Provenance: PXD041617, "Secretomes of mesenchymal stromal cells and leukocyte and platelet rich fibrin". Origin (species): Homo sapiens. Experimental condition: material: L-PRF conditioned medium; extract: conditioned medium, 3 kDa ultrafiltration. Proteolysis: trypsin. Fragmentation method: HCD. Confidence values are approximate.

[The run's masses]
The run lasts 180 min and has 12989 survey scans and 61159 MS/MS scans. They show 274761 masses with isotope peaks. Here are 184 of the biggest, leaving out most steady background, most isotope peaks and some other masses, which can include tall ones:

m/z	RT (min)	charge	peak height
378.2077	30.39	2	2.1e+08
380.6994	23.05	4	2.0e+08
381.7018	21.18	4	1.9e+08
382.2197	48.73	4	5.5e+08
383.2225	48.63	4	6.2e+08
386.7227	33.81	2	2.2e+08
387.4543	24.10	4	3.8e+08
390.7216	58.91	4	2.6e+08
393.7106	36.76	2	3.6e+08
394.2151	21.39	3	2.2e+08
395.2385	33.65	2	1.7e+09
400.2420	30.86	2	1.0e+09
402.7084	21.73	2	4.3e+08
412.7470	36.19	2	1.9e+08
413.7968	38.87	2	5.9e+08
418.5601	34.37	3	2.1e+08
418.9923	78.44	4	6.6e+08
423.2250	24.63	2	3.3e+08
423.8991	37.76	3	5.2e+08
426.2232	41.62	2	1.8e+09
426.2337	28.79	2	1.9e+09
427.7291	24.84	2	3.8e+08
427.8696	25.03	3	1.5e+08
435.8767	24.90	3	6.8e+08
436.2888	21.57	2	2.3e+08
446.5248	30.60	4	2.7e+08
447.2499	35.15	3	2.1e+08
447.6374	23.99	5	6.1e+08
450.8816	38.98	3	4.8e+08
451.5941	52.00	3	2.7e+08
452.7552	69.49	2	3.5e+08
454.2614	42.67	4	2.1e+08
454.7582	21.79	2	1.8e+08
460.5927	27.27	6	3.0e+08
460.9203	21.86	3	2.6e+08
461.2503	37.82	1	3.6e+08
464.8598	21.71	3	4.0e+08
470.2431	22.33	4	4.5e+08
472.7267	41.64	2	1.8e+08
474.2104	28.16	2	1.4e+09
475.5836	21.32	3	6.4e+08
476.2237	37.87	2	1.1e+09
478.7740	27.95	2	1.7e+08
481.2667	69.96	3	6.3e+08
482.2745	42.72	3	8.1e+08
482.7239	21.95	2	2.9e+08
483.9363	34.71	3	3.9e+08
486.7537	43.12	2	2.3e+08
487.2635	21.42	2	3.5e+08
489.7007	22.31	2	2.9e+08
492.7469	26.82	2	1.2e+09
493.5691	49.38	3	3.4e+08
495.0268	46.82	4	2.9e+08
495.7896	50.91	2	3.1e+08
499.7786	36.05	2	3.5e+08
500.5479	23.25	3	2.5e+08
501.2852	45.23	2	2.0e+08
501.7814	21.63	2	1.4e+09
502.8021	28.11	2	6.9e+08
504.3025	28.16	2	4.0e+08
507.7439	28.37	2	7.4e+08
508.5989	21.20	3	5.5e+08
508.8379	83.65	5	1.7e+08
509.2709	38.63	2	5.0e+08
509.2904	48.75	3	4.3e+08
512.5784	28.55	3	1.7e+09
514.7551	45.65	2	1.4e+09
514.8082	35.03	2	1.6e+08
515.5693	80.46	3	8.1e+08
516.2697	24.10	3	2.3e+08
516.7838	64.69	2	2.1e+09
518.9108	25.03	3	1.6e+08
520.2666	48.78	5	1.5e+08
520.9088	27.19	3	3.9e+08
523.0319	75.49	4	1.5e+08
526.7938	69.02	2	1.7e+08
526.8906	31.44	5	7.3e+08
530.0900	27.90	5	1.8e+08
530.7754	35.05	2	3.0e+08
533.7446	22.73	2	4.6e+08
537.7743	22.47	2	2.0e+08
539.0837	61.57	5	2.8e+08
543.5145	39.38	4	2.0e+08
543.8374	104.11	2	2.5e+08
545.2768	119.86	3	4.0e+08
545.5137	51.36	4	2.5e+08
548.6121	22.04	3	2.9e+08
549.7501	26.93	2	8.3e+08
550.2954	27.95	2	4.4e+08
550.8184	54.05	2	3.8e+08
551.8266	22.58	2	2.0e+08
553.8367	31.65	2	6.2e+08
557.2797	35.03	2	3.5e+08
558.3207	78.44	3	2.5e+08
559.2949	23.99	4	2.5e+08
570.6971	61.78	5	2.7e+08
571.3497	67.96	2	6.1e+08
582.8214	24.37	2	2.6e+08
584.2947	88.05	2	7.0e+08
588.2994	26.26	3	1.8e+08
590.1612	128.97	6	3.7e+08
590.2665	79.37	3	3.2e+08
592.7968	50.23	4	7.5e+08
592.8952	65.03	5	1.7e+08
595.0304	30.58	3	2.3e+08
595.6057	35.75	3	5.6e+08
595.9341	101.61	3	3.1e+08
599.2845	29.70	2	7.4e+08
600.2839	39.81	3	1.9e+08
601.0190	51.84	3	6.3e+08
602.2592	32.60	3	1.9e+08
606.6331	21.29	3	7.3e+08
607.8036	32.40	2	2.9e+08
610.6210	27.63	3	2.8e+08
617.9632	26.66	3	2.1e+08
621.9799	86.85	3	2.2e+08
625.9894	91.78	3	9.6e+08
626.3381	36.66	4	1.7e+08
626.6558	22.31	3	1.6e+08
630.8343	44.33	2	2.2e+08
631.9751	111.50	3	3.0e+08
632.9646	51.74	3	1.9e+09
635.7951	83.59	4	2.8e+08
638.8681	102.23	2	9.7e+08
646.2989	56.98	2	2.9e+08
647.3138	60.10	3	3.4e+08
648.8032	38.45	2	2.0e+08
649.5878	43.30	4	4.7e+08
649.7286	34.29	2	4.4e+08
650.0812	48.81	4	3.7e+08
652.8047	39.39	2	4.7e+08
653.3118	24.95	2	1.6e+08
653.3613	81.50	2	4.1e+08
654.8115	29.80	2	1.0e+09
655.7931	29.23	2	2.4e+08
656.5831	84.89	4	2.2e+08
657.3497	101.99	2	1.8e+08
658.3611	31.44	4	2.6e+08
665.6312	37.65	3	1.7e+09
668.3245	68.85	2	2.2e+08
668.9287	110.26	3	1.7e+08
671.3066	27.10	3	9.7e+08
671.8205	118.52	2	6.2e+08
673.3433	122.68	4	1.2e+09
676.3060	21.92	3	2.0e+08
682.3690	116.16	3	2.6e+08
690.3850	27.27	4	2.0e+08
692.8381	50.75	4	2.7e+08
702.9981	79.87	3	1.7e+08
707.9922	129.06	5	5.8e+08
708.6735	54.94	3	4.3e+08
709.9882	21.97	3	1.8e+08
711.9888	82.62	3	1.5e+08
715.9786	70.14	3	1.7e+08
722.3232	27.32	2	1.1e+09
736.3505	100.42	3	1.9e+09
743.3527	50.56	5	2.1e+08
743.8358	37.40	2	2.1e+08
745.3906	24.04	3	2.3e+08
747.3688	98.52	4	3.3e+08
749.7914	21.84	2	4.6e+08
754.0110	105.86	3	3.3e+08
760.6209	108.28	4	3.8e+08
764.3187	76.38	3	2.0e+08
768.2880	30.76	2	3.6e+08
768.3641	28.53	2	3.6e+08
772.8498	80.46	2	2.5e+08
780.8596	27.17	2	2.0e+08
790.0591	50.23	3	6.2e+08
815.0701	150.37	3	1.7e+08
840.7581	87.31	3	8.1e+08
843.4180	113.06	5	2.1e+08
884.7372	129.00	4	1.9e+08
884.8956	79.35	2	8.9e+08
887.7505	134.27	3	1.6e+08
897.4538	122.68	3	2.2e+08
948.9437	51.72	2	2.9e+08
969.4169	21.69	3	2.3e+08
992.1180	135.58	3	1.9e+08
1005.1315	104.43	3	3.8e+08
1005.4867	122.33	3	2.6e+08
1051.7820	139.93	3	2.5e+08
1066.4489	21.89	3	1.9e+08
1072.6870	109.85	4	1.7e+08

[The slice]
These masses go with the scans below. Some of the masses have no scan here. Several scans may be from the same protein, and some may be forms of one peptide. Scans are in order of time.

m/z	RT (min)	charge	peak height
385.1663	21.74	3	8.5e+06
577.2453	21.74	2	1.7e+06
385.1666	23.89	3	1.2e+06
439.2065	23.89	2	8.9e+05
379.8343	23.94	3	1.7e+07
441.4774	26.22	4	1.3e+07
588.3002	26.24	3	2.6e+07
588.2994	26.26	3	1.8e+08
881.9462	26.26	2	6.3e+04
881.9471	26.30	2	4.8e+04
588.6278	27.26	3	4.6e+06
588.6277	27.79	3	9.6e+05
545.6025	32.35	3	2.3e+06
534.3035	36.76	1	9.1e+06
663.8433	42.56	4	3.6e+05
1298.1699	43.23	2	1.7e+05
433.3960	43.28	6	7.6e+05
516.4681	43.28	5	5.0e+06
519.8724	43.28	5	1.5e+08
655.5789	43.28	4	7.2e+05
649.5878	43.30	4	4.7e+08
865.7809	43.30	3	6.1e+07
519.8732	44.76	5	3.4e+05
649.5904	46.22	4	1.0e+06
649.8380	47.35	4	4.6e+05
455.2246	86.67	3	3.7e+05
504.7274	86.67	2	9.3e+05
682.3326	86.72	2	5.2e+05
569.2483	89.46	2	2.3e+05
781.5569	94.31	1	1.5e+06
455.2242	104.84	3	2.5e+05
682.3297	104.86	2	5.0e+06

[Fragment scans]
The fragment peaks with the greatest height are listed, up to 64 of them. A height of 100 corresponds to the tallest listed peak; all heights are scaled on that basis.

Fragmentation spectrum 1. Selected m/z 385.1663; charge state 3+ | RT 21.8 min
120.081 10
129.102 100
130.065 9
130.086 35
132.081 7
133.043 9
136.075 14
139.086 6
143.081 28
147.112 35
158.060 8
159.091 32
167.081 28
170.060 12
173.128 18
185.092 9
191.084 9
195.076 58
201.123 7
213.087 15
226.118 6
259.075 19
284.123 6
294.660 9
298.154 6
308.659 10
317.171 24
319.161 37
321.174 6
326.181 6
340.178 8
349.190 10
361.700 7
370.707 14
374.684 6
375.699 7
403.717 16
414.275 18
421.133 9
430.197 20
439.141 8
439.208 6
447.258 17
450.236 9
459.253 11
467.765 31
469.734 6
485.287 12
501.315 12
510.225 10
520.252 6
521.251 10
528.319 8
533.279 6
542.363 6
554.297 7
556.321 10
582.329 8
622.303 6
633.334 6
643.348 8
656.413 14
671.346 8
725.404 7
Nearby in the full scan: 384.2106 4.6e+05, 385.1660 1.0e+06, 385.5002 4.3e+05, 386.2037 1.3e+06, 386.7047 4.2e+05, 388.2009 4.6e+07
Assigned peaks: y1 +K = 147.112; y3 +GD = 319.161; y4 +K = 447.258; y5 +W = 633.334; y5^2+ = 317.171; y6^2+ +D = 374.684; y7^2+ +E = 439.208; y1-H2O = 129.102; y1-NH3 = 130.086; y5-NH3^2+ = 308.659; y7-H2O^2+ = 430.197; b2-CH4SO = 213.087; b2-H2O = 259.075; imm(W) = 159.091
Sequence: EM(ox)EDWKGDK
Probability: 0.99
Competing matches: n/a

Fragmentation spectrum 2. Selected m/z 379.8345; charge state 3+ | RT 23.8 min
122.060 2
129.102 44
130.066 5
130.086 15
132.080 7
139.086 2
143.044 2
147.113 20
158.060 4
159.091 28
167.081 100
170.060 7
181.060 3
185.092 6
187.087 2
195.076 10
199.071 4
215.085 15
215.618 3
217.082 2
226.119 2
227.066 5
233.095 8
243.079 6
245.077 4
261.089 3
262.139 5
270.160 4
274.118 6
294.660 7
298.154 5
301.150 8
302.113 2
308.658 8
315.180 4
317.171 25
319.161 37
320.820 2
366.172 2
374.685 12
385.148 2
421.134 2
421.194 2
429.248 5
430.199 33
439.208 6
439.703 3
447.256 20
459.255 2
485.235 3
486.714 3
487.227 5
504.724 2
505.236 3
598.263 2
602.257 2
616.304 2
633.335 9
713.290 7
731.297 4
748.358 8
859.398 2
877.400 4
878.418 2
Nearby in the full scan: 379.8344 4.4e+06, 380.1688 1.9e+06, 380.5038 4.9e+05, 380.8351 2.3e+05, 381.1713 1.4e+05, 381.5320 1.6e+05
Against scan 1, the neutral mass is about 16.00 Da lighter. Recurring here: that scan's y1, y3, y4, y5, y5^2+, y6^2+ and y7^2+.
Assigned peaks: y1 +K = 147.113; y2 +D = 262.139; y3 +G = 319.161; y4 +K = 447.256; y5 +W = 633.335; y5^2+ = 317.171; y6 +D = 748.358; y6^2+ = 374.685; y7 +E = 877.400; y7^2+ = 439.208; y8^2+ +M = 504.724; b2 +EM = 261.089; y1-H2O = 129.102; y1-NH3 = 130.086; y3-H2O = 301.150; y4-H2O = 429.248; y4-NH3^2+ = 215.618; y5-NH3 = 616.304; y5-NH3^2+ = 308.658; y6-NH3^2+ = 366.172; y7-H2O = 859.398; y7-H2O^2+ = 430.199; b2-H2O = 243.079; a2 = 233.095; int. ED-CO = 217.082; int. ED-H2O = 227.066; int. ED = 245.077; int. DW-CO = 274.118; int. DW = 302.113; int. WK = 315.180; int. DWKG = 487.227; imm(W) = 159.091
Sequence: EMEDWKGDK
Probability: 0.99
Competing matches: n/a

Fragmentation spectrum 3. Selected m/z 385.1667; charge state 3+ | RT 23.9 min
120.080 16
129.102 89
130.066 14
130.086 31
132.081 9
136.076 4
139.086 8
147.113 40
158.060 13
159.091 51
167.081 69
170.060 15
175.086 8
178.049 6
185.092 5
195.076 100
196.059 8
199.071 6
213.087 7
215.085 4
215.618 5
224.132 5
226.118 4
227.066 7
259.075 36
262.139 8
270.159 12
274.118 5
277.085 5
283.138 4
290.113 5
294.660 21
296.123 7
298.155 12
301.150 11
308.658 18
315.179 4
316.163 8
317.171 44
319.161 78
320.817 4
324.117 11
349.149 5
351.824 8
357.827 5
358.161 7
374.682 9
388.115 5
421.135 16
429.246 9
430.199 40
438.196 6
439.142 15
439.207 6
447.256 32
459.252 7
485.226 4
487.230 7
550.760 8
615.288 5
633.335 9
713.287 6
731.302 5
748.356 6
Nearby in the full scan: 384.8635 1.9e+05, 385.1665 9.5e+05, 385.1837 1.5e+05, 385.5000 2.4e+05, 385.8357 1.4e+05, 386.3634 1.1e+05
Same precursor as scan 1, but 2 min later. Recurring here: scan 1's y1, y3, y4, y5, y5^2+, y6^2+ and y7^2+.
Assigned peaks: y1 +K = 147.113; y2 +D = 262.139; y3 +G = 319.161; y4 +K = 447.256; y4^2+ = 224.132; y5 +W = 633.335; y5^2+ = 317.171; y6 +D = 748.356; y6^2+ = 374.682; y7^2+ +E = 439.207; b2 +EM(ox) = 277.085; y1-H2O = 129.102; y1-NH3 = 130.086; y3-H2O = 301.150; y4-H2O = 429.246; y4-NH3^2+ = 215.618; y5-NH3^2+ = 308.658; y7-H2O^2+ = 430.199; b2-CH4SO = 213.087; b2-H2O = 259.075; b3-H2O = 388.115; int. WK = 315.179; int. DWKG = 487.230; imm(W) = 159.091
Sequence: EM(ox)EDWKGDK
Probability: 0.99
Competing matches: n/a

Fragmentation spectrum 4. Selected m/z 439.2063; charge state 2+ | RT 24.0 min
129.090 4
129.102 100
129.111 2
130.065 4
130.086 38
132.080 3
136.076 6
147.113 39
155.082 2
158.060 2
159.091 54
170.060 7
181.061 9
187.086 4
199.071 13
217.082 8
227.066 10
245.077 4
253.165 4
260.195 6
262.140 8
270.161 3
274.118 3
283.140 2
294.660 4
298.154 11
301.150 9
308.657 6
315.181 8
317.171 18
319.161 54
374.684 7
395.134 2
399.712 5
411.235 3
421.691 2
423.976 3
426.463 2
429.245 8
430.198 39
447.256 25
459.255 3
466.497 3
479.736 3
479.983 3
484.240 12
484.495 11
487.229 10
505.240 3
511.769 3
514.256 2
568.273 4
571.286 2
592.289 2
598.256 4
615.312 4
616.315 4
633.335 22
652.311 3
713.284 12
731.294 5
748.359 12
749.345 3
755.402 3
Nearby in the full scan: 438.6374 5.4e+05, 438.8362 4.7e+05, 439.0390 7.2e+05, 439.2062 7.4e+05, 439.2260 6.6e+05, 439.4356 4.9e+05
Compared with scan 2, this peptide measures about 260.08 Da lighter. The peaks in common include that scan's y1, y2, y3, y4, y5, y5^2+, y6 and y6^2+.
Assigned peaks: y1 +K = 147.113; y2 +D = 262.140; y3 +G = 319.161; y4 +K = 447.256; y5 +W = 633.335; y5^2+ = 317.171; y6 +D = 748.359; y6^2+ = 374.684; b2 +ED = 245.077; b6 = 731.294; y1-H2O = 129.102; y1-NH3 = 130.086; y3-H2O = 301.150; y4-H2O = 429.245; y5-NH3 = 616.315; y5-NH3^2+ = 308.657; b2-H2O = 227.066; b5-H2O = 598.256; b6-H2O = 713.284; a2 = 217.082; prec-H2O^2+ = 430.198; int. WK = 315.181; int. DWKG = 487.229; imm(W) = 159.091
Sequence: EDWKGDK
Probability: 0.99
Competing matches: n/a

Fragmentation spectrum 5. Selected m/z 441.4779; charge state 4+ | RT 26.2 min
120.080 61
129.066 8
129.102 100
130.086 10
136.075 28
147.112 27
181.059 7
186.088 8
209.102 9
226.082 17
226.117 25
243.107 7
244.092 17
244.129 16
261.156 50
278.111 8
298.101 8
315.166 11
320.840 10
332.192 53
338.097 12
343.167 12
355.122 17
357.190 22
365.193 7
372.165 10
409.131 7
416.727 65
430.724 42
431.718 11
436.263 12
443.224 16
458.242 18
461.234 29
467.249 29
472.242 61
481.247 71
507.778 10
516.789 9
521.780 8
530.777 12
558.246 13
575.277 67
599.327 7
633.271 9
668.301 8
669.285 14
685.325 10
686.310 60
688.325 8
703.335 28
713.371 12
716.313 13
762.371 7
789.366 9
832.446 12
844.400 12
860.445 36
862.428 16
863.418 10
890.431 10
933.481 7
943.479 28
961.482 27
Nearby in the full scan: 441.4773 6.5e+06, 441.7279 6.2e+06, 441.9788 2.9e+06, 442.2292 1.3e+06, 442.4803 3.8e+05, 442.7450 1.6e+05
Assigned peaks: y1 +K = 147.112; y2 +N = 261.156; y3 +A = 332.192; y4 +E = 461.234; y5 +N = 575.277; y6 +Q = 703.335; b4 = 436.263; b5 +Y = 599.327; b7 +GG = 713.371; b7^2+ = 357.190; b8 +F = 860.445; b8^2+ = 430.724; b9 +T = 961.482; b9^2+ = 481.247; b10^2+ +V = 530.777; y1-H2O = 129.102; y1-NH3 = 130.086; y2-NH3 = 244.129; y3-NH3 = 315.166; y4-H2O = 443.224; y5-NH3 = 558.246; y6-H2O = 685.325; y6-NH3 = 686.310; y6-H2O^2+ = 343.167; b9-H2O = 943.479; b9-H2O^2+ = 472.242; b10-H2O^2+ = 521.780; a8 = 832.446; int. AN = 186.088; int. AH = 209.102; int. NE-H2O = 226.082; int. QN = 243.107; int. NE = 244.092; int. YGG = 278.111; int. AHY = 372.165; imm(F) = 120.080; imm(Y) = 136.075
Sequence: VKAHYGGFTVQNEANK
Probability: 0.99
Competing matches: n/a

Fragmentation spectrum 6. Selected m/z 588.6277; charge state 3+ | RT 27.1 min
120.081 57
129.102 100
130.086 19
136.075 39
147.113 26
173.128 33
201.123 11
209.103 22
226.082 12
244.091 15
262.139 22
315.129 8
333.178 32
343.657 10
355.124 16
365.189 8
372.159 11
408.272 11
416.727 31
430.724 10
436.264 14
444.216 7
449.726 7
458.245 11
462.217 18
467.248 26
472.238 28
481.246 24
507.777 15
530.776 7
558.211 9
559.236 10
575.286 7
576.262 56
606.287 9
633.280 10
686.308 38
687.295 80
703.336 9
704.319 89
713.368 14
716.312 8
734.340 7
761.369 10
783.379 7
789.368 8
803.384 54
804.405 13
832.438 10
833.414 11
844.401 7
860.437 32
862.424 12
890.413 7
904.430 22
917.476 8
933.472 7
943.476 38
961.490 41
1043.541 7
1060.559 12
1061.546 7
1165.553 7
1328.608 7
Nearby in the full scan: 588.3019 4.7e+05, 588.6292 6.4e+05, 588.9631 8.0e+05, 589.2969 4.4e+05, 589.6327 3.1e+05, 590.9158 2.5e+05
Against scan 5, the neutral mass is about 0.98 Da heavier. Recurring here: scan 5's b4, b7, b8, b8^2+, b9, b9^2+, b10^2+ and y1. Shifted by that mass: that scan's y2 to 262.139, y3 to 333.178, y4 to 462.217, y5 to 576.262, y6 to 704.319.
Assigned peaks: y1 +K = 147.113; y2 +N(deam) = 262.139; y3 +A = 333.178; y4 +E = 462.217; y5 +N = 576.262; y6 +Q = 704.319; y7 +V = 803.384; y8 +T = 904.430; y11 +GGF = 1165.553; y12 +Y = 1328.608; b4 = 436.264; b7 +YGG = 713.368; b8 +F = 860.437; b8^2+ = 430.724; b9 +T = 961.490; b9^2+ = 481.246; b10 +V = 1060.559; b10^2+ = 530.776; y1-H2O = 129.102; y1-NH3 = 130.086; y4-H2O = 444.216; y5-NH3 = 559.236; y6-H2O = 686.308; y6-NH3 = 687.295; y6-H2O^2+ = 343.657; b9-H2O = 943.476; b9-H2O^2+ = 472.238; b10-NH3 = 1043.541; a4 = 408.272; int. TV-CO = 173.128; int. TV = 201.123; int. AH = 209.103; int. NE-H2O = 226.082; int. NE = 244.091; int. NEA = 315.129; imm(F) = 120.081; imm(Y) = 136.075
Sequence: VKAHYGGFTVQNEAN(deam)K
Probability: 0.99
Competing matches: n/a

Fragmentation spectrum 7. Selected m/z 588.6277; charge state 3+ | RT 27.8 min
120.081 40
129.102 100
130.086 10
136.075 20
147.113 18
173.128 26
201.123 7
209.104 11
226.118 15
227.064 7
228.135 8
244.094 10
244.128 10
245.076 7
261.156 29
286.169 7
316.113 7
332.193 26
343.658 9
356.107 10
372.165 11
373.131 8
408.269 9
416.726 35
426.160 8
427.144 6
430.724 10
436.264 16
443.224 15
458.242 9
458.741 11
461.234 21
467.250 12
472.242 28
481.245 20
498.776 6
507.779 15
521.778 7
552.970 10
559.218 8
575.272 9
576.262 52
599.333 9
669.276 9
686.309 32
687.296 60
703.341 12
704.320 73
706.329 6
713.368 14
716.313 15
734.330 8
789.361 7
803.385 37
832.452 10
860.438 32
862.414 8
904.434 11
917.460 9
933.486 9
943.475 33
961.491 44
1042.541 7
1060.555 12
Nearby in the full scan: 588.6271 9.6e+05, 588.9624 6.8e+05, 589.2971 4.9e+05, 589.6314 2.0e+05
Same precursor as scan 6. A modification may sit on another residue here, which would move the fragments between the two sites. The peaks in common include that scan's b9, b9^2+, b10, y1, y5, y6, y7 and y8.
Assigned peaks: y1 +K = 147.113; y2 +N = 261.156; y3 +A = 332.193; y4 +E = 461.234; y5 +N(deam) = 576.262; y6 +Q = 704.320; y7 +V = 803.385; y8 +T = 904.434; b4 = 436.264; b5 +Y = 599.333; b7 +GG = 713.368; b8 +F = 860.438; b8^2+ = 430.724; b9 +T = 961.491; b9^2+ = 481.245; b10 +V = 1060.555; y1-H2O = 129.102; y1-NH3 = 130.086; y2-NH3 = 244.128; y4-H2O = 443.224; y6-H2O = 686.309; y6-NH3 = 687.296; y6-H2O^2+ = 343.658; b9-H2O = 943.475; b9-H2O^2+ = 472.242; b10-H2O = 1042.541; b10-H2O^2+ = 521.778; a4 = 408.269; a9 = 933.486; int. TV-CO = 173.128; int. TV = 201.123; int. AH = 209.104; int. N(deam)E-H2O = 227.064; int. VQ = 228.135; int. QN(deam) = 244.094; int. N(deam)E = 245.076; int. N(deam)EA = 316.113; int. AHY = 372.165; imm(F) = 120.081; imm(Y) = 136.075
Sequence: VKAHYGGFTVQN(deam)EANK
Probability: 0.95
Competing matches: n/a

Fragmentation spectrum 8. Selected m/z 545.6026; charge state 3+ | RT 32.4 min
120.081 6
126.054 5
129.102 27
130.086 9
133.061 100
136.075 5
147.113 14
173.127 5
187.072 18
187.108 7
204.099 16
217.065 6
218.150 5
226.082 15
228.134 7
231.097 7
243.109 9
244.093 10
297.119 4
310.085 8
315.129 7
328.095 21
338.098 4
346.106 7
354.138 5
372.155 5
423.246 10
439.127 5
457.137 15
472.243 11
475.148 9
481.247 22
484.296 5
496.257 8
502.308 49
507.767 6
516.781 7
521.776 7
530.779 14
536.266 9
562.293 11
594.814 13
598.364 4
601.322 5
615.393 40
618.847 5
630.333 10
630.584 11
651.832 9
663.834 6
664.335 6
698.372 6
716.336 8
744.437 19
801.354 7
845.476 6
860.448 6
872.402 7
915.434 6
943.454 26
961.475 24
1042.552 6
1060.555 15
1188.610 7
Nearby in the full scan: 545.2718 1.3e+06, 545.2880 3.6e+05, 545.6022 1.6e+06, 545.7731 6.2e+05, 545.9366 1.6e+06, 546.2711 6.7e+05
Against scan 5, this peptide measures about 128.10 Da lighter. Recurring here: scan 5's b8, b9, b9^2+ and b10^2+. Moved by the same mass: scan 5's y2 to 133.061 (y1 here), y3 to 204.099 (y2 here).
Assigned peaks: y1 +N = 133.061; y2 +A = 204.099; b8 = 860.448; b9 +T = 961.475; b9^2+ = 481.247; b10 +V = 1060.555; b10^2+ = 530.779; b11 +Q = 1188.610; b11^2+ = 594.814; b12^2+ +N = 651.832; y2-NH3 = 187.072; y3-H2O = 315.129; b9-H2O^2+ = 472.243; b10-H2O = 1042.552; b10-H2O^2+ = 521.776; imm(F) = 120.081; imm(Y) = 136.075
Sequence: VKAHYGGFTVQNEAN
Probability: 0.99
Competing matches: n/a

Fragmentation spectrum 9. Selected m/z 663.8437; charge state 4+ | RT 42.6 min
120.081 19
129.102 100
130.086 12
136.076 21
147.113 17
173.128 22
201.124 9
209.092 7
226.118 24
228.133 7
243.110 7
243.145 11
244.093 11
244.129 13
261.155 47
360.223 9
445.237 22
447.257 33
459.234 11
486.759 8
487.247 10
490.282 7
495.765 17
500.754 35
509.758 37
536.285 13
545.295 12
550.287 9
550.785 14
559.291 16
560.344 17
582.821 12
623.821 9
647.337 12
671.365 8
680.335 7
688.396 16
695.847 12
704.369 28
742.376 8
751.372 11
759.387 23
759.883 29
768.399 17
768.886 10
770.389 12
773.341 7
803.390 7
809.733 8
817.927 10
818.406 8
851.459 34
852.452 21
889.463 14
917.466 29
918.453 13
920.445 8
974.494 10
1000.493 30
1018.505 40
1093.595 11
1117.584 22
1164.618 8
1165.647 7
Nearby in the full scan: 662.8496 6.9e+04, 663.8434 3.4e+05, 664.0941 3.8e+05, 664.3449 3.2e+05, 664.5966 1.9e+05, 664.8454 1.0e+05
Assigned peaks: y1 +K = 147.113; y2 +N = 261.155; y3 +V = 360.223; y4 +S = 447.257; y5 +I = 560.344; y6 +Q = 688.396; y7 +Y = 851.459; y8^2+ +K = 490.282; y9 +N = 1093.595; y10^2+ +A = 582.821; y11^2+ +E = 647.337; y12^2+ +N = 704.369; y13^2+ +Q = 768.399; y14^2+ +V = 817.927; b7 = 770.389; b8 +F = 917.466; b8^2+ = 459.234; b9 +T = 1018.505; b9^2+ = 509.758; b10 +V = 1117.584; b10^2+ = 559.291; b12^2+ +QN = 680.335; y1-NH3 = 130.086; y2-H2O = 243.145; y2-NH3 = 244.129; y6-NH3 = 671.365; y12-NH3^2+ = 695.847; y13-H2O^2+ = 759.387; y13-NH3^2+ = 759.883; b9-H2O = 1000.493; b9-H2O^2+ = 500.754; b10-H2O^2+ = 550.287; b10-NH3^2+ = 550.785; a1 = 129.102; a8 = 889.463; int. TV-CO = 173.128; int. TV = 201.124; int. VQ = 228.133; int. QN = 243.110; int. NE = 244.093; imm(F) = 120.081; imm(Y) = 136.076
Sequence: (cam)-VKAHYGGFTVQNEANKYQISVNK
Probability: 0.65
Competing matches: VKAH(cam)YGGFTVQNEANKYQISVNK (confidence 0.05)
The peaks do not settle the modification site.

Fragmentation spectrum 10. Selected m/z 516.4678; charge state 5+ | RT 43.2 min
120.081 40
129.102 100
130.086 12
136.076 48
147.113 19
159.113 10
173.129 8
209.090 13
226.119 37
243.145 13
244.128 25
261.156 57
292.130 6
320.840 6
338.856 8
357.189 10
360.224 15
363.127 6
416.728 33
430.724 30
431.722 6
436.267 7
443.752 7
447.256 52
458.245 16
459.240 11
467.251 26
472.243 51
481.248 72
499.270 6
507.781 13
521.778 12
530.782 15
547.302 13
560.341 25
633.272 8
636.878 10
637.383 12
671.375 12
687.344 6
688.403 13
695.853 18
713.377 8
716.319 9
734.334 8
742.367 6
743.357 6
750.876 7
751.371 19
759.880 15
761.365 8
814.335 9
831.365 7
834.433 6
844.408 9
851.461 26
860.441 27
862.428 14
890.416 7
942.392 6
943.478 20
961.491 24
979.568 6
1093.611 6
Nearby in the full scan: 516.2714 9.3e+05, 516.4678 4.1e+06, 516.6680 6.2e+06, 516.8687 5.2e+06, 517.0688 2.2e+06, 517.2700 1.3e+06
Against scan 5, the neutral mass is about 815.42 Da heavier. Recurring here: that scan's b7^2+, b8, b8^2+, b9, b9^2+, b10^2+, y1 and y2.
Assigned peaks: y1 +K = 147.113; y2 +N = 261.156; y3 +V = 360.224; y4 +S = 447.256; y5 +I = 560.341; y6 +Q = 688.403; y7 +Y = 851.461; y9^2+ +NK = 547.302; y12^2+ +N(-nh3)EA = 695.853; y13^2+ +Q = 759.880; b4 = 436.267; b7 +YGG = 713.377; b7^2+ = 357.189; b8 +F = 860.441; b8^2+ = 430.724; b9 +T = 961.491; b9^2+ = 481.248; b10^2+ +V = 530.782; b14^2+ = 743.357; y1-H2O = 129.102; y1-NH3 = 130.086; y2-H2O = 243.145; y2-NH3 = 244.128; y6-NH3 = 671.375; y7-NH3 = 834.433; y12-NH3^2+ = 687.344; y13-H2O^2+ = 750.876; y13-NH3^2+ = 751.371; b9-H2O = 943.478; b9-H2O^2+ = 472.243; b10-H2O^2+ = 521.778; int. YQ = 292.130; imm(F) = 120.081; imm(Y) = 136.076
Sequence: VKAHYGGFTVQN(-nh3)EANKYQISVNK
Probability: 0.70
Competing matches: n/a

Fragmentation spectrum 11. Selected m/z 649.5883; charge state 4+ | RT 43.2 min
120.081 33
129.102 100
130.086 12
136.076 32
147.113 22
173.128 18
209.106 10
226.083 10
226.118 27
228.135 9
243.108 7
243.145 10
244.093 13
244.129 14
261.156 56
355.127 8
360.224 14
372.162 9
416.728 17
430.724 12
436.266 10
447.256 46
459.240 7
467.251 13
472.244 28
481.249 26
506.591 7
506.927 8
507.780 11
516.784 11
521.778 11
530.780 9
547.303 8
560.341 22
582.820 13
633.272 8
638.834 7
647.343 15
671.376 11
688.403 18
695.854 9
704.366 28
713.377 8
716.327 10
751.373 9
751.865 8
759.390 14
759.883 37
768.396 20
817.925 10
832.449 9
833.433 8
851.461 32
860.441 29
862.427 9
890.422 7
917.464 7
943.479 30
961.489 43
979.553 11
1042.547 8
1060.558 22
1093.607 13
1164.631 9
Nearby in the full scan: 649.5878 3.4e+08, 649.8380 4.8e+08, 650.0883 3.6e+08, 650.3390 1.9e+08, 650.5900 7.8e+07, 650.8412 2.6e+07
Against scan 5, this peptide measures about 832.44 Da heavier. The peaks in common include scan 5's b7, b8, b8^2+, b9, b9^2+, b10^2+, y1 and y2. Moved by the same mass: that scan's y3 to 1164.631 (y10 here).
Assigned peaks: y1 +K = 147.113; y2 +N = 261.156; y3 +V = 360.224; y4 +S = 447.256; y5 +I = 560.341; y6 +Q = 688.403; y7 +Y = 851.461; y8 +K = 979.553; y9 +N = 1093.607; y9^2+ = 547.303; y10 +A = 1164.631; y10^2+ = 582.820; y11^2+ +E = 647.343; y12^2+ +N = 704.366; y13^2+ +Q = 768.396; y14^2+ +V = 817.925; b4 = 436.266; b7 +YGG = 713.377; b8 +F = 860.441; b8^2+ = 430.724; b9 +T = 961.489; b9^2+ = 481.249; b10 +V = 1060.558; b10^2+ = 530.780; y1-H2O = 129.102; y1-NH3 = 130.086; y2-H2O = 243.145; y2-NH3 = 244.129; y6-NH3 = 671.376; y11-NH3^2+ = 638.834; y12-NH3^2+ = 695.854; y13-H2O^2+ = 759.390; y13-NH3^2+ = 759.883; b9-H2O = 943.479; b9-H2O^2+ = 472.244; b10-H2O = 1042.547; b10-H2O^2+ = 521.778; a8 = 832.449; int. NE-H2O = 226.083; int. VQ = 228.135; int. QN = 243.108; int. NE = 244.093; imm(F) = 120.081; imm(Y) = 136.076
Sequence: VKAHYGGFTVQNEANKYQISVNK
Probability: 0.99
Competing matches: n/a

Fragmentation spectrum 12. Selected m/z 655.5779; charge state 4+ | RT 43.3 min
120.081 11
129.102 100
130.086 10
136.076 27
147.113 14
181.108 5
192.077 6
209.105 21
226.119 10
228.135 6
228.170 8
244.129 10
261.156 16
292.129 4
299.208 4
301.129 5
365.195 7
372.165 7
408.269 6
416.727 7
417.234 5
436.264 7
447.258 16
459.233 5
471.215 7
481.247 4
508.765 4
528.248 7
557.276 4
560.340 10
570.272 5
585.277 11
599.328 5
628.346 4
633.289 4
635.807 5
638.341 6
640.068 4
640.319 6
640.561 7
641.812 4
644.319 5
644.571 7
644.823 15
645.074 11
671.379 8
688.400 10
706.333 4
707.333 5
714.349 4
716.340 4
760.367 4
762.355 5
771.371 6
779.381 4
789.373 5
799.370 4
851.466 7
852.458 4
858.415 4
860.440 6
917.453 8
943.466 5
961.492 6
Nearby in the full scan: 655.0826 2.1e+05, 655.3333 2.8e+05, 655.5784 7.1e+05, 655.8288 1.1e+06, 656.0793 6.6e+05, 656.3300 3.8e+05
Against scan 11, the neutral mass is about 23.96 Da heavier. The peaks in common include scan 11's b9, b9^2+, y1, y2, y4, y5, y6 and y7. Shifted by that mass, divided by the ion's charge: scan 11's y12^2+ to 716.340.
Assigned peaks: y1 +K = 147.113; y2 +N = 261.156; y4 +SV = 447.258; y5 +I = 560.340; y6 +Q = 688.400; y7 +Y = 851.466; y12^2+ = 716.340; b2 +VK = 228.170; b3 +A = 299.208; b4 +H = 436.264; b5 +Y = 599.328; b8 +GGF = 860.440; b9 +T = 961.492; b9^2+ = 481.247; y1-H2O = 129.102; y1-NH3 = 130.086; y2-NH3 = 244.129; y6-NH3 = 671.379; y7-H2O^2+ = 417.234; y12-H2O^2+ = 707.333; y13-H2O^2+ = 771.371; b6-H2O = 638.341; b9-H2O = 943.466; a4 = 408.269; int. AHY = 372.165; imm(F) = 120.081; imm(Y) = 136.076
Sequence: VKAHYGGFTVQNEANKYQISVNK, carrying an aluminium ion in place of three protons (+23.958 Da) at an undetermined site
Probability: 0.90
Competing matches: n/a

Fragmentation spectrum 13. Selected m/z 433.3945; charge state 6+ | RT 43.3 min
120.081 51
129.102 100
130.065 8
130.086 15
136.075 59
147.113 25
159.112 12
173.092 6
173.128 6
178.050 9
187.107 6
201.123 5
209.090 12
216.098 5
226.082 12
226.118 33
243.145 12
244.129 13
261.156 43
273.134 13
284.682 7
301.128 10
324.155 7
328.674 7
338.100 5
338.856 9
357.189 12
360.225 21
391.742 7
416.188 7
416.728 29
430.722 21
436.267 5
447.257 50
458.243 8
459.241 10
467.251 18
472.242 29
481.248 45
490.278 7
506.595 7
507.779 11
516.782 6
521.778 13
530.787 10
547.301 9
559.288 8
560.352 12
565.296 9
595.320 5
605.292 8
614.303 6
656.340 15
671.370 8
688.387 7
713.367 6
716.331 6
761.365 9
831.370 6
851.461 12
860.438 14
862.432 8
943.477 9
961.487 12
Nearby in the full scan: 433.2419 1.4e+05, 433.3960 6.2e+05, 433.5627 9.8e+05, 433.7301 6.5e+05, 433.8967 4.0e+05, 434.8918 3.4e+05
The same neutral mass as scan 11, in a different charge state and at about the same time. Shared peaks include scan 11's b10^2+, y1, y2, y3, y4, y6, y7 and y9^2+.
Assigned peaks: y1 +K = 147.113; y2 +N = 261.156; y3 +V = 360.225; y4 +S = 447.257; y6 +QI = 688.387; y7 +Y = 851.461; y8^2+ +K = 490.278; y9^2+ +N = 547.301; b4 = 436.267; b6 +YG = 656.340; b6^2+ = 328.674; b7 +G = 713.367; b7^2+ = 357.189; b8 +F = 860.438; b8^2+ = 430.722; b9 +T = 961.487; b9^2+ = 481.248; b10^2+ +V = 530.787; y1-H2O = 129.102; y1-NH3 = 130.086; y2-H2O = 243.145; y2-NH3 = 244.129; y6-NH3 = 671.370; b9-H2O = 943.477; b9-H2O^2+ = 472.242; b10-H2O^2+ = 521.778; int. SV-CO = 159.112; int. TV-CO = 173.128; int. SV = 187.107; int. TV = 201.123; int. HY-CO = 273.134; int. HY = 301.128; imm(F) = 120.081; imm(Y) = 136.075
Sequence: VKAHYGGFTVQNEANKYQISVNK
Probability: 0.99
Competing matches: n/a

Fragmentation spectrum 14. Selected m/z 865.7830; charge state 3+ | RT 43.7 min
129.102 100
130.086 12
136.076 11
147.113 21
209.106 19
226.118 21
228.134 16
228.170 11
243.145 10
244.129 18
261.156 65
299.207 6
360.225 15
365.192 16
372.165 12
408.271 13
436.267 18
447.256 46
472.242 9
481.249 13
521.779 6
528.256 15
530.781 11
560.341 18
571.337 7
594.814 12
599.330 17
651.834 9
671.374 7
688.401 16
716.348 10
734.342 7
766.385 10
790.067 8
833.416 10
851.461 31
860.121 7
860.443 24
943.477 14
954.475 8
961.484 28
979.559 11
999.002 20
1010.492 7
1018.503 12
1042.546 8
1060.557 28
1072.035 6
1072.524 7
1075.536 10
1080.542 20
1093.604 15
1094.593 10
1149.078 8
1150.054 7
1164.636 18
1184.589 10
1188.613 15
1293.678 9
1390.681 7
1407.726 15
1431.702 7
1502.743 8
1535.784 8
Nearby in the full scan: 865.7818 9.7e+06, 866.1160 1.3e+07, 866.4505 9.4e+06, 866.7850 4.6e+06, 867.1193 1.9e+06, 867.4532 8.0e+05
Same neutral mass as scan 11, in a different charge state and at about the same time. Shared peaks include scan 11's y3, y4, y5, y6, y7, y8, y9 and y10.
Assigned peaks: y1 +K = 147.113; y2 +N = 261.156; y3 +V = 360.225; y4 +S = 447.256; y5 +I = 560.341; y6 +Q = 688.401; y7 +Y = 851.461; y8 +K = 979.559; y9 +N = 1093.604; y10 +A = 1164.636; y11 +E = 1293.678; y12 +N = 1407.726; y13 +Q = 1535.784; y18^2+ = 999.002; y19^2+ +Y = 1080.542; y20^2+ +H = 1149.078; y20^3+ = 766.385; y21^2+ +A = 1184.589; b2 +VK = 228.170; b3 +A = 299.207; b4 +H = 436.267; b5 +Y = 599.330; b8 +GGF = 860.443; b9 +T = 961.484; b9^2+ = 481.249; b10 +V = 1060.557; b10^2+ = 530.781; b11 +Q = 1188.613; b11^2+ = 594.814; b12^2+ +N = 651.834; b13 +E = 1431.702; b13^2+ = 716.348; b14 +A = 1502.743; b17^2+ +NKY = 954.475; b18^2+ +Q = 1018.503; y1-H2O = 129.102; y1-NH3 = 130.086; y2-H2O = 243.145; y2-NH3 = 244.129; y6-NH3 = 671.374; y12-NH3 = 1390.681; y19-NH3^2+ = 1072.035; b9-H2O = 943.477; b9-H2O^2+ = 472.242; b10-H2O = 1042.546; b10-H2O^2+ = 521.779; a4 = 408.271; a5 = 571.337; int. VQ = 228.134; int. AHY = 372.165; imm(Y) = 136.076
Sequence: VKAHYGGFTVQNEANKYQISVNK
Probability: 0.99
Competing matches: n/a

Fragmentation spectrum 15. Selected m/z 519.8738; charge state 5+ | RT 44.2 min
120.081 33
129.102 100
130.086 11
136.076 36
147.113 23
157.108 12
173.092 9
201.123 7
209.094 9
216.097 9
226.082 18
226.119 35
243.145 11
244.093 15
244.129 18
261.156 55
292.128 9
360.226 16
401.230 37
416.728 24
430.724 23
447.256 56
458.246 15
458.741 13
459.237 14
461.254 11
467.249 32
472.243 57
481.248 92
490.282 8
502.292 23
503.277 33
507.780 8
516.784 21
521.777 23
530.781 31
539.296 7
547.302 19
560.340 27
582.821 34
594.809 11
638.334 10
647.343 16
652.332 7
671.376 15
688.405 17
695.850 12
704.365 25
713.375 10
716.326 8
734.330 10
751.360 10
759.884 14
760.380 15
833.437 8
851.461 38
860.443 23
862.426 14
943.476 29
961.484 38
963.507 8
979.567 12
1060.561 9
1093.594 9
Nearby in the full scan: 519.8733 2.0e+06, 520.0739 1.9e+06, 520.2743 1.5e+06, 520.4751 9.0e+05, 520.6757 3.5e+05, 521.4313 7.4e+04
The same neutral mass as scan 14, in a different charge state. Shared peaks include that scan's y2, y3, y4, y5, y6, y7, y8 and y9.
Assigned peaks: y1 +K = 147.113; y2 +N = 261.156; y3 +V = 360.226; y4 +S = 447.256; y5 +I = 560.340; y6 +Q = 688.405; y7 +Y = 851.461; y8 +K = 979.567; y8^2+ = 490.282; y9 +N = 1093.594; y9^2+ = 547.302; y10^2+ +A = 582.821; y11^2+ +E = 647.343; y12^2+ +N = 704.365; b7 = 713.375; b8 +F = 860.443; b8^2+ = 430.724; b9 +T = 961.484; b9^2+ = 481.248; b10 +V = 1060.561; b10^2+ = 530.781; b11^2+ +Q = 594.809; y1-H2O = 129.102; y1-NH3 = 130.086; y2-H2O = 243.145; y2-NH3 = 244.129; y6-NH3 = 671.376; y12-NH3^2+ = 695.850; y13-NH3^2+ = 759.884; b6-H2O = 638.334; b9-H2O = 943.476; b9-H2O^2+ = 472.243; b10-H2O^2+ = 521.777; int. TV = 201.123; int. NE-CO = 216.097; int. NE-H2O = 226.082; int. NE = 244.093; int. YQ = 292.128; imm(F) = 120.081; imm(Y) = 136.076; y13-NH3^2+ isotope = 760.380
Sequence: VKAHYGGFTVQNEANKYQISVNK
Probability: 0.99
Competing matches: n/a

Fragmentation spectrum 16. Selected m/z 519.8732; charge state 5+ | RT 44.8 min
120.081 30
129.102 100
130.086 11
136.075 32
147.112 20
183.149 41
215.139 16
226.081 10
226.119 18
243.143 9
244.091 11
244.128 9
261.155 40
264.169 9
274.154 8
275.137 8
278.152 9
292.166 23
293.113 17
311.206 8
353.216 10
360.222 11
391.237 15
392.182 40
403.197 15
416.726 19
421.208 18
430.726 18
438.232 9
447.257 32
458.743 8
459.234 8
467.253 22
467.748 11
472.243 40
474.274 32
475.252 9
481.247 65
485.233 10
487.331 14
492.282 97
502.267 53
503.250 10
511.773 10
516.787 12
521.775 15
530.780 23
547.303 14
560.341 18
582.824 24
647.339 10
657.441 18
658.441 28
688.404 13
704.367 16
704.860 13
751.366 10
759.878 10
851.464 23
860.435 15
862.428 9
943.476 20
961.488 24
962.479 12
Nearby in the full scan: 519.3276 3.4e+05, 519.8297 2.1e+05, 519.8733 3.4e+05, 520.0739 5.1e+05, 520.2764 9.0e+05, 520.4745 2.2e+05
Same neutral mass as scan 14, at another charge. Shared peaks include that scan's b10^2+, y1, y2, y3, y4, y5, y6 and y7.
Assigned peaks: y1 +K = 147.112; y2 +N = 261.155; y3 +V = 360.222; y4 +S = 447.257; y5 +I = 560.341; y6 +Q = 688.404; y7 +Y = 851.464; y9^2+ +NK = 547.303; y10^2+ +A = 582.824; y11^2+ +E = 647.339; y12^2+ +N = 704.367; b8 = 860.435; b8^2+ = 430.726; b9 +T = 961.488; b9^2+ = 481.247; b10^2+ +V = 530.780; y1-H2O = 129.102; y1-NH3 = 130.086; y2-H2O = 243.143; y2-NH3 = 244.128; y13-NH3^2+ = 759.878; b9-H2O = 943.476; b9-H2O^2+ = 472.243; b10-H2O^2+ = 521.775; int. NE-H2O = 226.081; int. NE = 244.091; int. KY-CO = 264.169; int. KY = 292.166; imm(F) = 120.081; imm(Y) = 136.075
Sequence: VKAHYGGFTVQNEANKYQISVNK
Probability: 0.99
Competing matches: n/a

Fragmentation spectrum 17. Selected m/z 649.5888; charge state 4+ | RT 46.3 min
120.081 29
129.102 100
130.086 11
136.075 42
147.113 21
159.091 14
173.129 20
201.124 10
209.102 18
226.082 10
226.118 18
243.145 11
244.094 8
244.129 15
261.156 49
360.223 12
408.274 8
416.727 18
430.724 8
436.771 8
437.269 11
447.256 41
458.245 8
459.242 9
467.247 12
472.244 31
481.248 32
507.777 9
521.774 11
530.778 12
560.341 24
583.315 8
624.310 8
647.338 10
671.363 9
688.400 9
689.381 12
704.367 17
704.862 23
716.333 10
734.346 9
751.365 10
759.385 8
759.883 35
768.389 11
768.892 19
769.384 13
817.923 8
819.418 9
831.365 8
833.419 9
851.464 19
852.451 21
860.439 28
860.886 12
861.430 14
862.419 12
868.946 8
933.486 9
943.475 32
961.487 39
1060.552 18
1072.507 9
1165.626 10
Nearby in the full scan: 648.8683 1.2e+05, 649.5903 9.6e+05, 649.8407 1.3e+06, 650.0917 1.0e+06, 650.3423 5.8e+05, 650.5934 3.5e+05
The same neutral mass as scan 14, in a different charge state, but 3 min later. Shared peaks include scan 14's b10^2+, y1, y2, y3, y4, y5, y6 and y7.
Assigned peaks: y1 +K = 147.113; y2 +N = 261.156; y3 +V = 360.223; y4 +S = 447.256; y5 +I = 560.341; y6 +Q = 688.400; y7 +Y = 851.464; y11^2+ = 647.338; y12^2+ +N = 704.367; y13^2+ +Q = 768.389; y14^2+ +V = 817.923; b8 = 860.439; b8^2+ = 430.724; b9 +T = 961.487; b9^2+ = 481.248; b10 +V = 1060.552; b10^2+ = 530.778; y1-H2O = 129.102; y1-NH3 = 130.086; y2-H2O = 243.145; y2-NH3 = 244.129; y6-NH3 = 671.363; y13-H2O^2+ = 759.385; y13-NH3^2+ = 759.883; y16-NH3^2+ = 933.486; b9-H2O = 943.475; b9-H2O^2+ = 472.244; b10-H2O^2+ = 521.774; int. TV-CO = 173.129; int. TV = 201.124; int. AH = 209.102; int. NE-H2O = 226.082; int. NE = 244.094; imm(F) = 120.081; imm(Y) = 136.075; y13^2+ isotope = 768.892
Sequence: VKAHYGGFTVQNEANKYQISVNK
Probability: 0.99
Competing matches: n/a

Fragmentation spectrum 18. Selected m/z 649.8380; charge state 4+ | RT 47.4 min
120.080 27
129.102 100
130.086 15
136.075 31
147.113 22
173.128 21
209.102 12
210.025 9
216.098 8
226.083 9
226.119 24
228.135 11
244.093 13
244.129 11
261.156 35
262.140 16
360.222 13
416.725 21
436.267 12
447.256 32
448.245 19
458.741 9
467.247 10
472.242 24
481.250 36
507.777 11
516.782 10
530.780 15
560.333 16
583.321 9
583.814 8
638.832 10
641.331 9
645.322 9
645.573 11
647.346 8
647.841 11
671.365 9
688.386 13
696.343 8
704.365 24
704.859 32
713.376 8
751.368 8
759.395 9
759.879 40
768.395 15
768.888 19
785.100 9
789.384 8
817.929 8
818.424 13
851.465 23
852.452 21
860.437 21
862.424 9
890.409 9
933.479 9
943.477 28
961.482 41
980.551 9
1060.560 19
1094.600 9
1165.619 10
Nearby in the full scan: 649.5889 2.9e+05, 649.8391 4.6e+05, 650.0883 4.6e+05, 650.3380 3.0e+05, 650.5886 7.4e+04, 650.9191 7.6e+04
Assigned peaks: y1 +K = 147.113; y2 +N = 261.156; y3 +V = 360.222; y4 +S = 447.256; y5 +I = 560.333; y6 +Q = 688.386; y7 +Y = 851.465; y9 +N(deam)K = 1094.600; y10 +A = 1165.619; y10^2+ = 583.321; y11^2+ +E = 647.841; y12^2+ +N = 704.859; y13^2+ +Q = 768.888; y14^2+ +V = 818.424; b4 = 436.267; b7 +YGG = 713.376; b8 +F = 860.437; b9 +T = 961.482; b9^2+ = 481.250; b10 +V = 1060.560; b10^2+ = 530.780; y1-H2O = 129.102; y1-NH3 = 130.086; y2-NH3 = 244.129; y6-NH3 = 671.365; y11-H2O^2+ = 638.832; y13-H2O^2+ = 759.879; y16-H2O^2+ = 933.479; b7-NH3 = 696.343; b9-H2O = 943.477; b9-H2O^2+ = 472.242; prec-H2O^4+ = 645.322; prec-NH3^4+ = 645.573; int. AH = 209.102; int. NE-CO = 216.098; int. NE-H2O = 226.083; int. VQ = 228.135; int. NE = 244.093; imm(F) = 120.080; imm(Y) = 136.075
Sequence: VKAHYGGFTVQNEAN(deam)KYQISVNK
Probability: 0.45
Competing matches: VKAHYGGFTVQNEANKYQ(deam)ISVNK (confidence 0.40); VKAHYGGFTVQNEANKYQISVNK at M+1 (confidence 0.10)

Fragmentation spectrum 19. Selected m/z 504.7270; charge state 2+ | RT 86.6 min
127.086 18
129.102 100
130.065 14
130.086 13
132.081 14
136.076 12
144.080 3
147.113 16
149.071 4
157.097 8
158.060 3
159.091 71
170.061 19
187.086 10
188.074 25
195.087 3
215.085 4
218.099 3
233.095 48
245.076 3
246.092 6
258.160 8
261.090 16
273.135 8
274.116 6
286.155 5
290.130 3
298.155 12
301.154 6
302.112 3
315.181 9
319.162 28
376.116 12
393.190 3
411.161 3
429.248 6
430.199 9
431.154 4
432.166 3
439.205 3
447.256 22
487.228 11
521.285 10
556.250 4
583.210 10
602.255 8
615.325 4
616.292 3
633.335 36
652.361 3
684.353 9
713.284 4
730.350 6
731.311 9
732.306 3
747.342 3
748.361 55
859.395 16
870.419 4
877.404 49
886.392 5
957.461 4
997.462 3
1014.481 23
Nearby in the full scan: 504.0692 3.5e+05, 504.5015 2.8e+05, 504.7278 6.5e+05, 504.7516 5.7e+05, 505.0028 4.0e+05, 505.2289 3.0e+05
Relative to scan 2, this peptide measures about 129.04 Da lighter. Shared peaks include that scan's y1, y3, y4, y5, y6, y7 and y7^2+.
Assigned peaks: y1 +K = 147.113; y3 +GD = 319.162; y4 +K = 447.256; y5 +W = 633.335; y6 +D = 748.361; y7 +E = 877.404; y7^2+ = 439.205; b2 +ME = 261.090; b3 +D = 376.116; y1-H2O = 129.102; y1-NH3 = 130.086; y4-H2O = 429.248; y5-H2O = 615.325; y6-H2O = 730.350; y7-H2O = 859.395; y7-H2O^2+ = 430.199; a2 = 233.095; int. ED = 245.076; int. DW-CO = 274.116; int. DW = 302.112; int. WK = 315.181; int. EDW = 431.154; int. DWKG = 487.228; imm(W) = 159.091
Sequence: MEDWKGDK
Probability: 0.99
Competing matches: n/a

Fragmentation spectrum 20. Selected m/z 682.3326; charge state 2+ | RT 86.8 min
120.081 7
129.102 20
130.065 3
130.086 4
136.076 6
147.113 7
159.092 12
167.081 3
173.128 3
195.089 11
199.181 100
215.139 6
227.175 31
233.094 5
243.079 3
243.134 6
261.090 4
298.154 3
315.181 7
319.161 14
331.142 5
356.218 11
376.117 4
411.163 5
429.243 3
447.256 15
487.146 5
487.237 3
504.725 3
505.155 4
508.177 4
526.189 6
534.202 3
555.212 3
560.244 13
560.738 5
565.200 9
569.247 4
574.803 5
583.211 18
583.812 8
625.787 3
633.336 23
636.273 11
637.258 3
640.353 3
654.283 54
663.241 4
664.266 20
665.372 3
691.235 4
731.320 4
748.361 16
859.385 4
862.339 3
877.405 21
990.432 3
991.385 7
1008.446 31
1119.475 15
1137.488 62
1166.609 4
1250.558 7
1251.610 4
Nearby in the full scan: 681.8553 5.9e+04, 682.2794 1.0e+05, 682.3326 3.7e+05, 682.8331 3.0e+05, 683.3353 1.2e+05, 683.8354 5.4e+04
Compared with scan 2, this peptide measures about 226.17 Da heavier. Shared peaks include that scan's y1, y3, y4, y5, y6, y7 and y8^2+.
Assigned peaks: y1 +K = 147.113; y3 +GD = 319.161; y4 +K = 447.256; y5 +W = 633.336; y6 +D = 748.361; y7 +E = 877.405; y8 +M = 1008.446; y8^2+ = 504.725; y9 +E = 1137.488; y9^2+ = 569.247; y10^2+ +I = 625.787; b2 +LI = 227.175; b3 +E = 356.218; y1-H2O = 129.102; y1-NH3 = 130.086; y4-H2O = 429.243; y8-H2O = 990.432; y9-H2O = 1119.475; y9-H2O^2+ = 560.244; y9-NH3^2+ = 560.738; a2 = 199.181; int. IE-CO = 215.139; int. EM-CO = 233.094; int. EM-H2O = 243.079; int. IE = 243.134; int. EM = 261.090; int. WK = 315.181; int. MED = 376.117; imm(W) = 159.092
Sequence: LIEMEDWKGDK
Probability: 0.99
Competing matches: n/a

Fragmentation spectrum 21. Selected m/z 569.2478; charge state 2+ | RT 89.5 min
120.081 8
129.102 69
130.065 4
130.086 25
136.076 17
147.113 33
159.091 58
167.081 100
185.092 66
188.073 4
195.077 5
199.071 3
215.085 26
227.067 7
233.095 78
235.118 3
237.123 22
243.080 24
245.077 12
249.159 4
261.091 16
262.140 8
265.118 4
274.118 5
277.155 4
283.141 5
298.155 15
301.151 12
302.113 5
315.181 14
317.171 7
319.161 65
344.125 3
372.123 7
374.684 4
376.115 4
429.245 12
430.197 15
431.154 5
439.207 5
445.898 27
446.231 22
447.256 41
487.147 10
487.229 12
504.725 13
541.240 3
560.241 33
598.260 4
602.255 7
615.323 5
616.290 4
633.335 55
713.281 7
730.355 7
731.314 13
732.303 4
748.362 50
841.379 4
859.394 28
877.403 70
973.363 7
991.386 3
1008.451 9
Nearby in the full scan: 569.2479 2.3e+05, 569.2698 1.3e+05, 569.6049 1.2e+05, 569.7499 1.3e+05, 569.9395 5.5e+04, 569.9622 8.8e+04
The same neutral mass as scan 2, at another charge, but 66 min later. Shared peaks include scan 2's y4, y5, y5^2+, y6, y6^2+, y7, y7^2+ and y8^2+.
Assigned peaks: y1 +K = 147.113; y2 +D = 262.140; y3 +G = 319.161; y4 +K = 447.256; y5 +W = 633.335; y5^2+ = 317.171; y6 +D = 748.362; y6^2+ = 374.684; y7 +E = 877.403; y7^2+ = 439.207; y8 +M = 1008.451; y8^2+ = 504.725; b2 +EM = 261.091; b8 = 991.386; y1-H2O = 129.102; y1-NH3 = 130.086; y3-H2O = 301.151; y4-H2O = 429.245; y5-H2O = 615.323; y6-H2O = 730.355; y7-H2O = 859.394; y7-H2O^2+ = 430.197; b2-H2O = 243.080; b3-H2O = 372.123; b4-H2O = 487.147; b8-H2O = 973.363; a2 = 233.095; prec-H2O^2+ = 560.241; int. ED-H2O = 227.067; int. ED = 245.077; int. DW-CO = 274.118; int. DW = 302.113; int. WK = 315.181; int. MED = 376.115; int. EDW = 431.154; int. DWKG = 487.229; imm(W) = 159.091
Sequence: EMEDWKGDK
Probability: 0.99
Competing matches: n/a

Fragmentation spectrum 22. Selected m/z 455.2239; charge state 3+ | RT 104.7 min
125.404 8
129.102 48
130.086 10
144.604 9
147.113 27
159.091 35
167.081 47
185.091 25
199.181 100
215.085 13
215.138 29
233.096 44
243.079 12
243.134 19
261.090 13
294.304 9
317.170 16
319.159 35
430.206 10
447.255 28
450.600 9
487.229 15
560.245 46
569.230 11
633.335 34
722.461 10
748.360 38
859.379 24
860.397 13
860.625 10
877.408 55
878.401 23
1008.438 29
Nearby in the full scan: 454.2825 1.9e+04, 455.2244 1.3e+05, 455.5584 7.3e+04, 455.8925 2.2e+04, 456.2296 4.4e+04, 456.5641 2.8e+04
Same neutral mass as scan 20, at another charge, but 18 min later. Shared peaks include scan 20's y1, y3, y4, y5, y6, y7 and y8.
Assigned peaks: y1 +K = 147.113; y3 +GD = 319.159; y4 +K = 447.255; y5 +W = 633.335; y5^2+ = 317.170; y6 +D = 748.360; y7 +E = 877.408; y8 +M = 1008.438; y1-H2O = 129.102; y1-NH3 = 130.086; y9-H2O^2+ = 560.245; a2 = 199.181; int. IE-CO = 215.138; int. EM-CO = 233.096; int. EM-H2O = 243.079; int. IE = 243.134; int. EM = 261.090; int. DWK = 430.206; int. DWKG = 487.229; imm(W) = 159.091
Sequence: LIEMEDWKGDK
Probability: 0.99
Competing matches: n/a

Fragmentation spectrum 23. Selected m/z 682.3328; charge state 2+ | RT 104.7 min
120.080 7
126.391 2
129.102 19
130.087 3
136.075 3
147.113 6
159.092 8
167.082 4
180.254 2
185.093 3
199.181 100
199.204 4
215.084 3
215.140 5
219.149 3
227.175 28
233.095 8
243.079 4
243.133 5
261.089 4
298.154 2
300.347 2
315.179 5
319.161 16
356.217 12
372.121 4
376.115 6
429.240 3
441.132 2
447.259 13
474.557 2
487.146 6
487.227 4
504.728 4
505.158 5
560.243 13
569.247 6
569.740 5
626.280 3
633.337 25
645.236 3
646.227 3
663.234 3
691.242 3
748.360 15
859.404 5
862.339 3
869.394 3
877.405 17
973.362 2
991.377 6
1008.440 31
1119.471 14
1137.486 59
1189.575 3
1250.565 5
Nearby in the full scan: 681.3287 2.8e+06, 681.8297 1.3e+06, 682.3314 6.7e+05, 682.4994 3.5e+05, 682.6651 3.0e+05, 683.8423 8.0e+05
Same precursor as scan 20, but 18 min later. Shared peaks include that scan's y4, y5, y6, y7, y8, y8^2+, y9 and y9^2+.
Assigned peaks: y1 +K = 147.113; y3 +GD = 319.161; y4 +K = 447.259; y5 +W = 633.337; y6 +D = 748.360; y7 +E = 877.405; y8 +M = 1008.440; y8^2+ = 504.728; y9 +E = 1137.486; y9^2+ = 569.247; y10 +I = 1250.565; b2 +LI = 227.175; b3 +E = 356.217; y1-H2O = 129.102; y1-NH3 = 130.087; y4-H2O = 429.240; y7-H2O = 859.404; y9-H2O = 1119.471; y9-H2O^2+ = 560.243; a2 = 199.181; int. IE-CO = 215.140; int. EM-CO = 233.095; int. EM-H2O = 243.079; int. IE = 243.133; int. EM = 261.089; int. WK = 315.179; int. MED = 376.115; int. DWKG = 487.227; int. EMED = 505.158; imm(W) = 159.092
Sequence: LIEMEDWKGDK
Probability: 0.99
Competing matches: n/a

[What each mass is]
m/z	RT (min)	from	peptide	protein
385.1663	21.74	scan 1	EM(ox)EDWKGDK	FGB
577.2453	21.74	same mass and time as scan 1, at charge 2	EM(ox)EDWKGDK	FGB
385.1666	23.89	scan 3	EM(ox)EDWKGDK	FGB
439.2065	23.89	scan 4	EDWKGDK	FGB
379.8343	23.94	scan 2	EMEDWKGDK	FGB
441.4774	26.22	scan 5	VKAHYGGFTVQNEANK	FGB
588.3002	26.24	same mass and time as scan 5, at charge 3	VKAHYGGFTVQNEANK	FGB
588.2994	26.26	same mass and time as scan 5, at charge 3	VKAHYGGFTVQNEANK	FGB
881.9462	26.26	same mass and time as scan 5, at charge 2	VKAHYGGFTVQNEANK	FGB
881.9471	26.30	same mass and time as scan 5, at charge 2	VKAHYGGFTVQNEANK	FGB
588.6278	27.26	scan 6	VKAHYGGFTVQNEAN(deam)K	FGB
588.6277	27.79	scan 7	VKAHYGGFTVQN(deam)EANK	FGB
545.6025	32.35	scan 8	VKAHYGGFTVQNEAN	FGB
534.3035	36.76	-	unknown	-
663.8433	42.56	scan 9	(cam)-VKAHYGGFTVQNEANKYQISVNK (uncertain)	FGB, if the peptide is right
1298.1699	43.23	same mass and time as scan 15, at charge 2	VKAHYGGFTVQNEANKYQISVNK	FGB
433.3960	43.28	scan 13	VKAHYGGFTVQNEANKYQISVNK	FGB
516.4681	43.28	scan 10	VKAHYGGFTVQN(-nh3)EANKYQISVNK (uncertain)	FGB, if the peptide is right
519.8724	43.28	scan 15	VKAHYGGFTVQNEANKYQISVNK	FGB
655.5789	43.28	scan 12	VKAHYGGFTVQNEANKYQISVNK and an aluminium ion in place of three protons (+23.958 Da), position not fixed by the fragments	FGB
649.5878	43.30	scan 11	VKAHYGGFTVQNEANKYQISVNK	FGB
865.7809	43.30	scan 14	VKAHYGGFTVQNEANKYQISVNK	FGB
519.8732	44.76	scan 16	VKAHYGGFTVQNEANKYQISVNK	FGB
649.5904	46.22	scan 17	VKAHYGGFTVQNEANKYQISVNK	FGB
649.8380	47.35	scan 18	VKAHYGGFTVQNEAN(deam)KYQISVNK (modification uncertain)	FGB
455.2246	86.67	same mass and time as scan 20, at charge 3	LIEMEDWKGDK	FGB
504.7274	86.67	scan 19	MEDWKGDK	FGB
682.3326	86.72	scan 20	LIEMEDWKGDK	FGB
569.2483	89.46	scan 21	EMEDWKGDK	FGB
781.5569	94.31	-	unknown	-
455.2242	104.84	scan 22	LIEMEDWKGDK	FGB
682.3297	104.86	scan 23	LIEMEDWKGDK	FGB

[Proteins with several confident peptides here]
- Scans 1, 2, 3, 4, 5, 6, 7, 8, 11, 12, 13, 14, 15, 16, 17, 18, 19, 20, 21, 22 and 23: 7 peptides of Fibrinogen beta chain (FGB, P02675). These scans cover residues 341-374 of its 491 residues. Scans 9 and 10 may belong here too.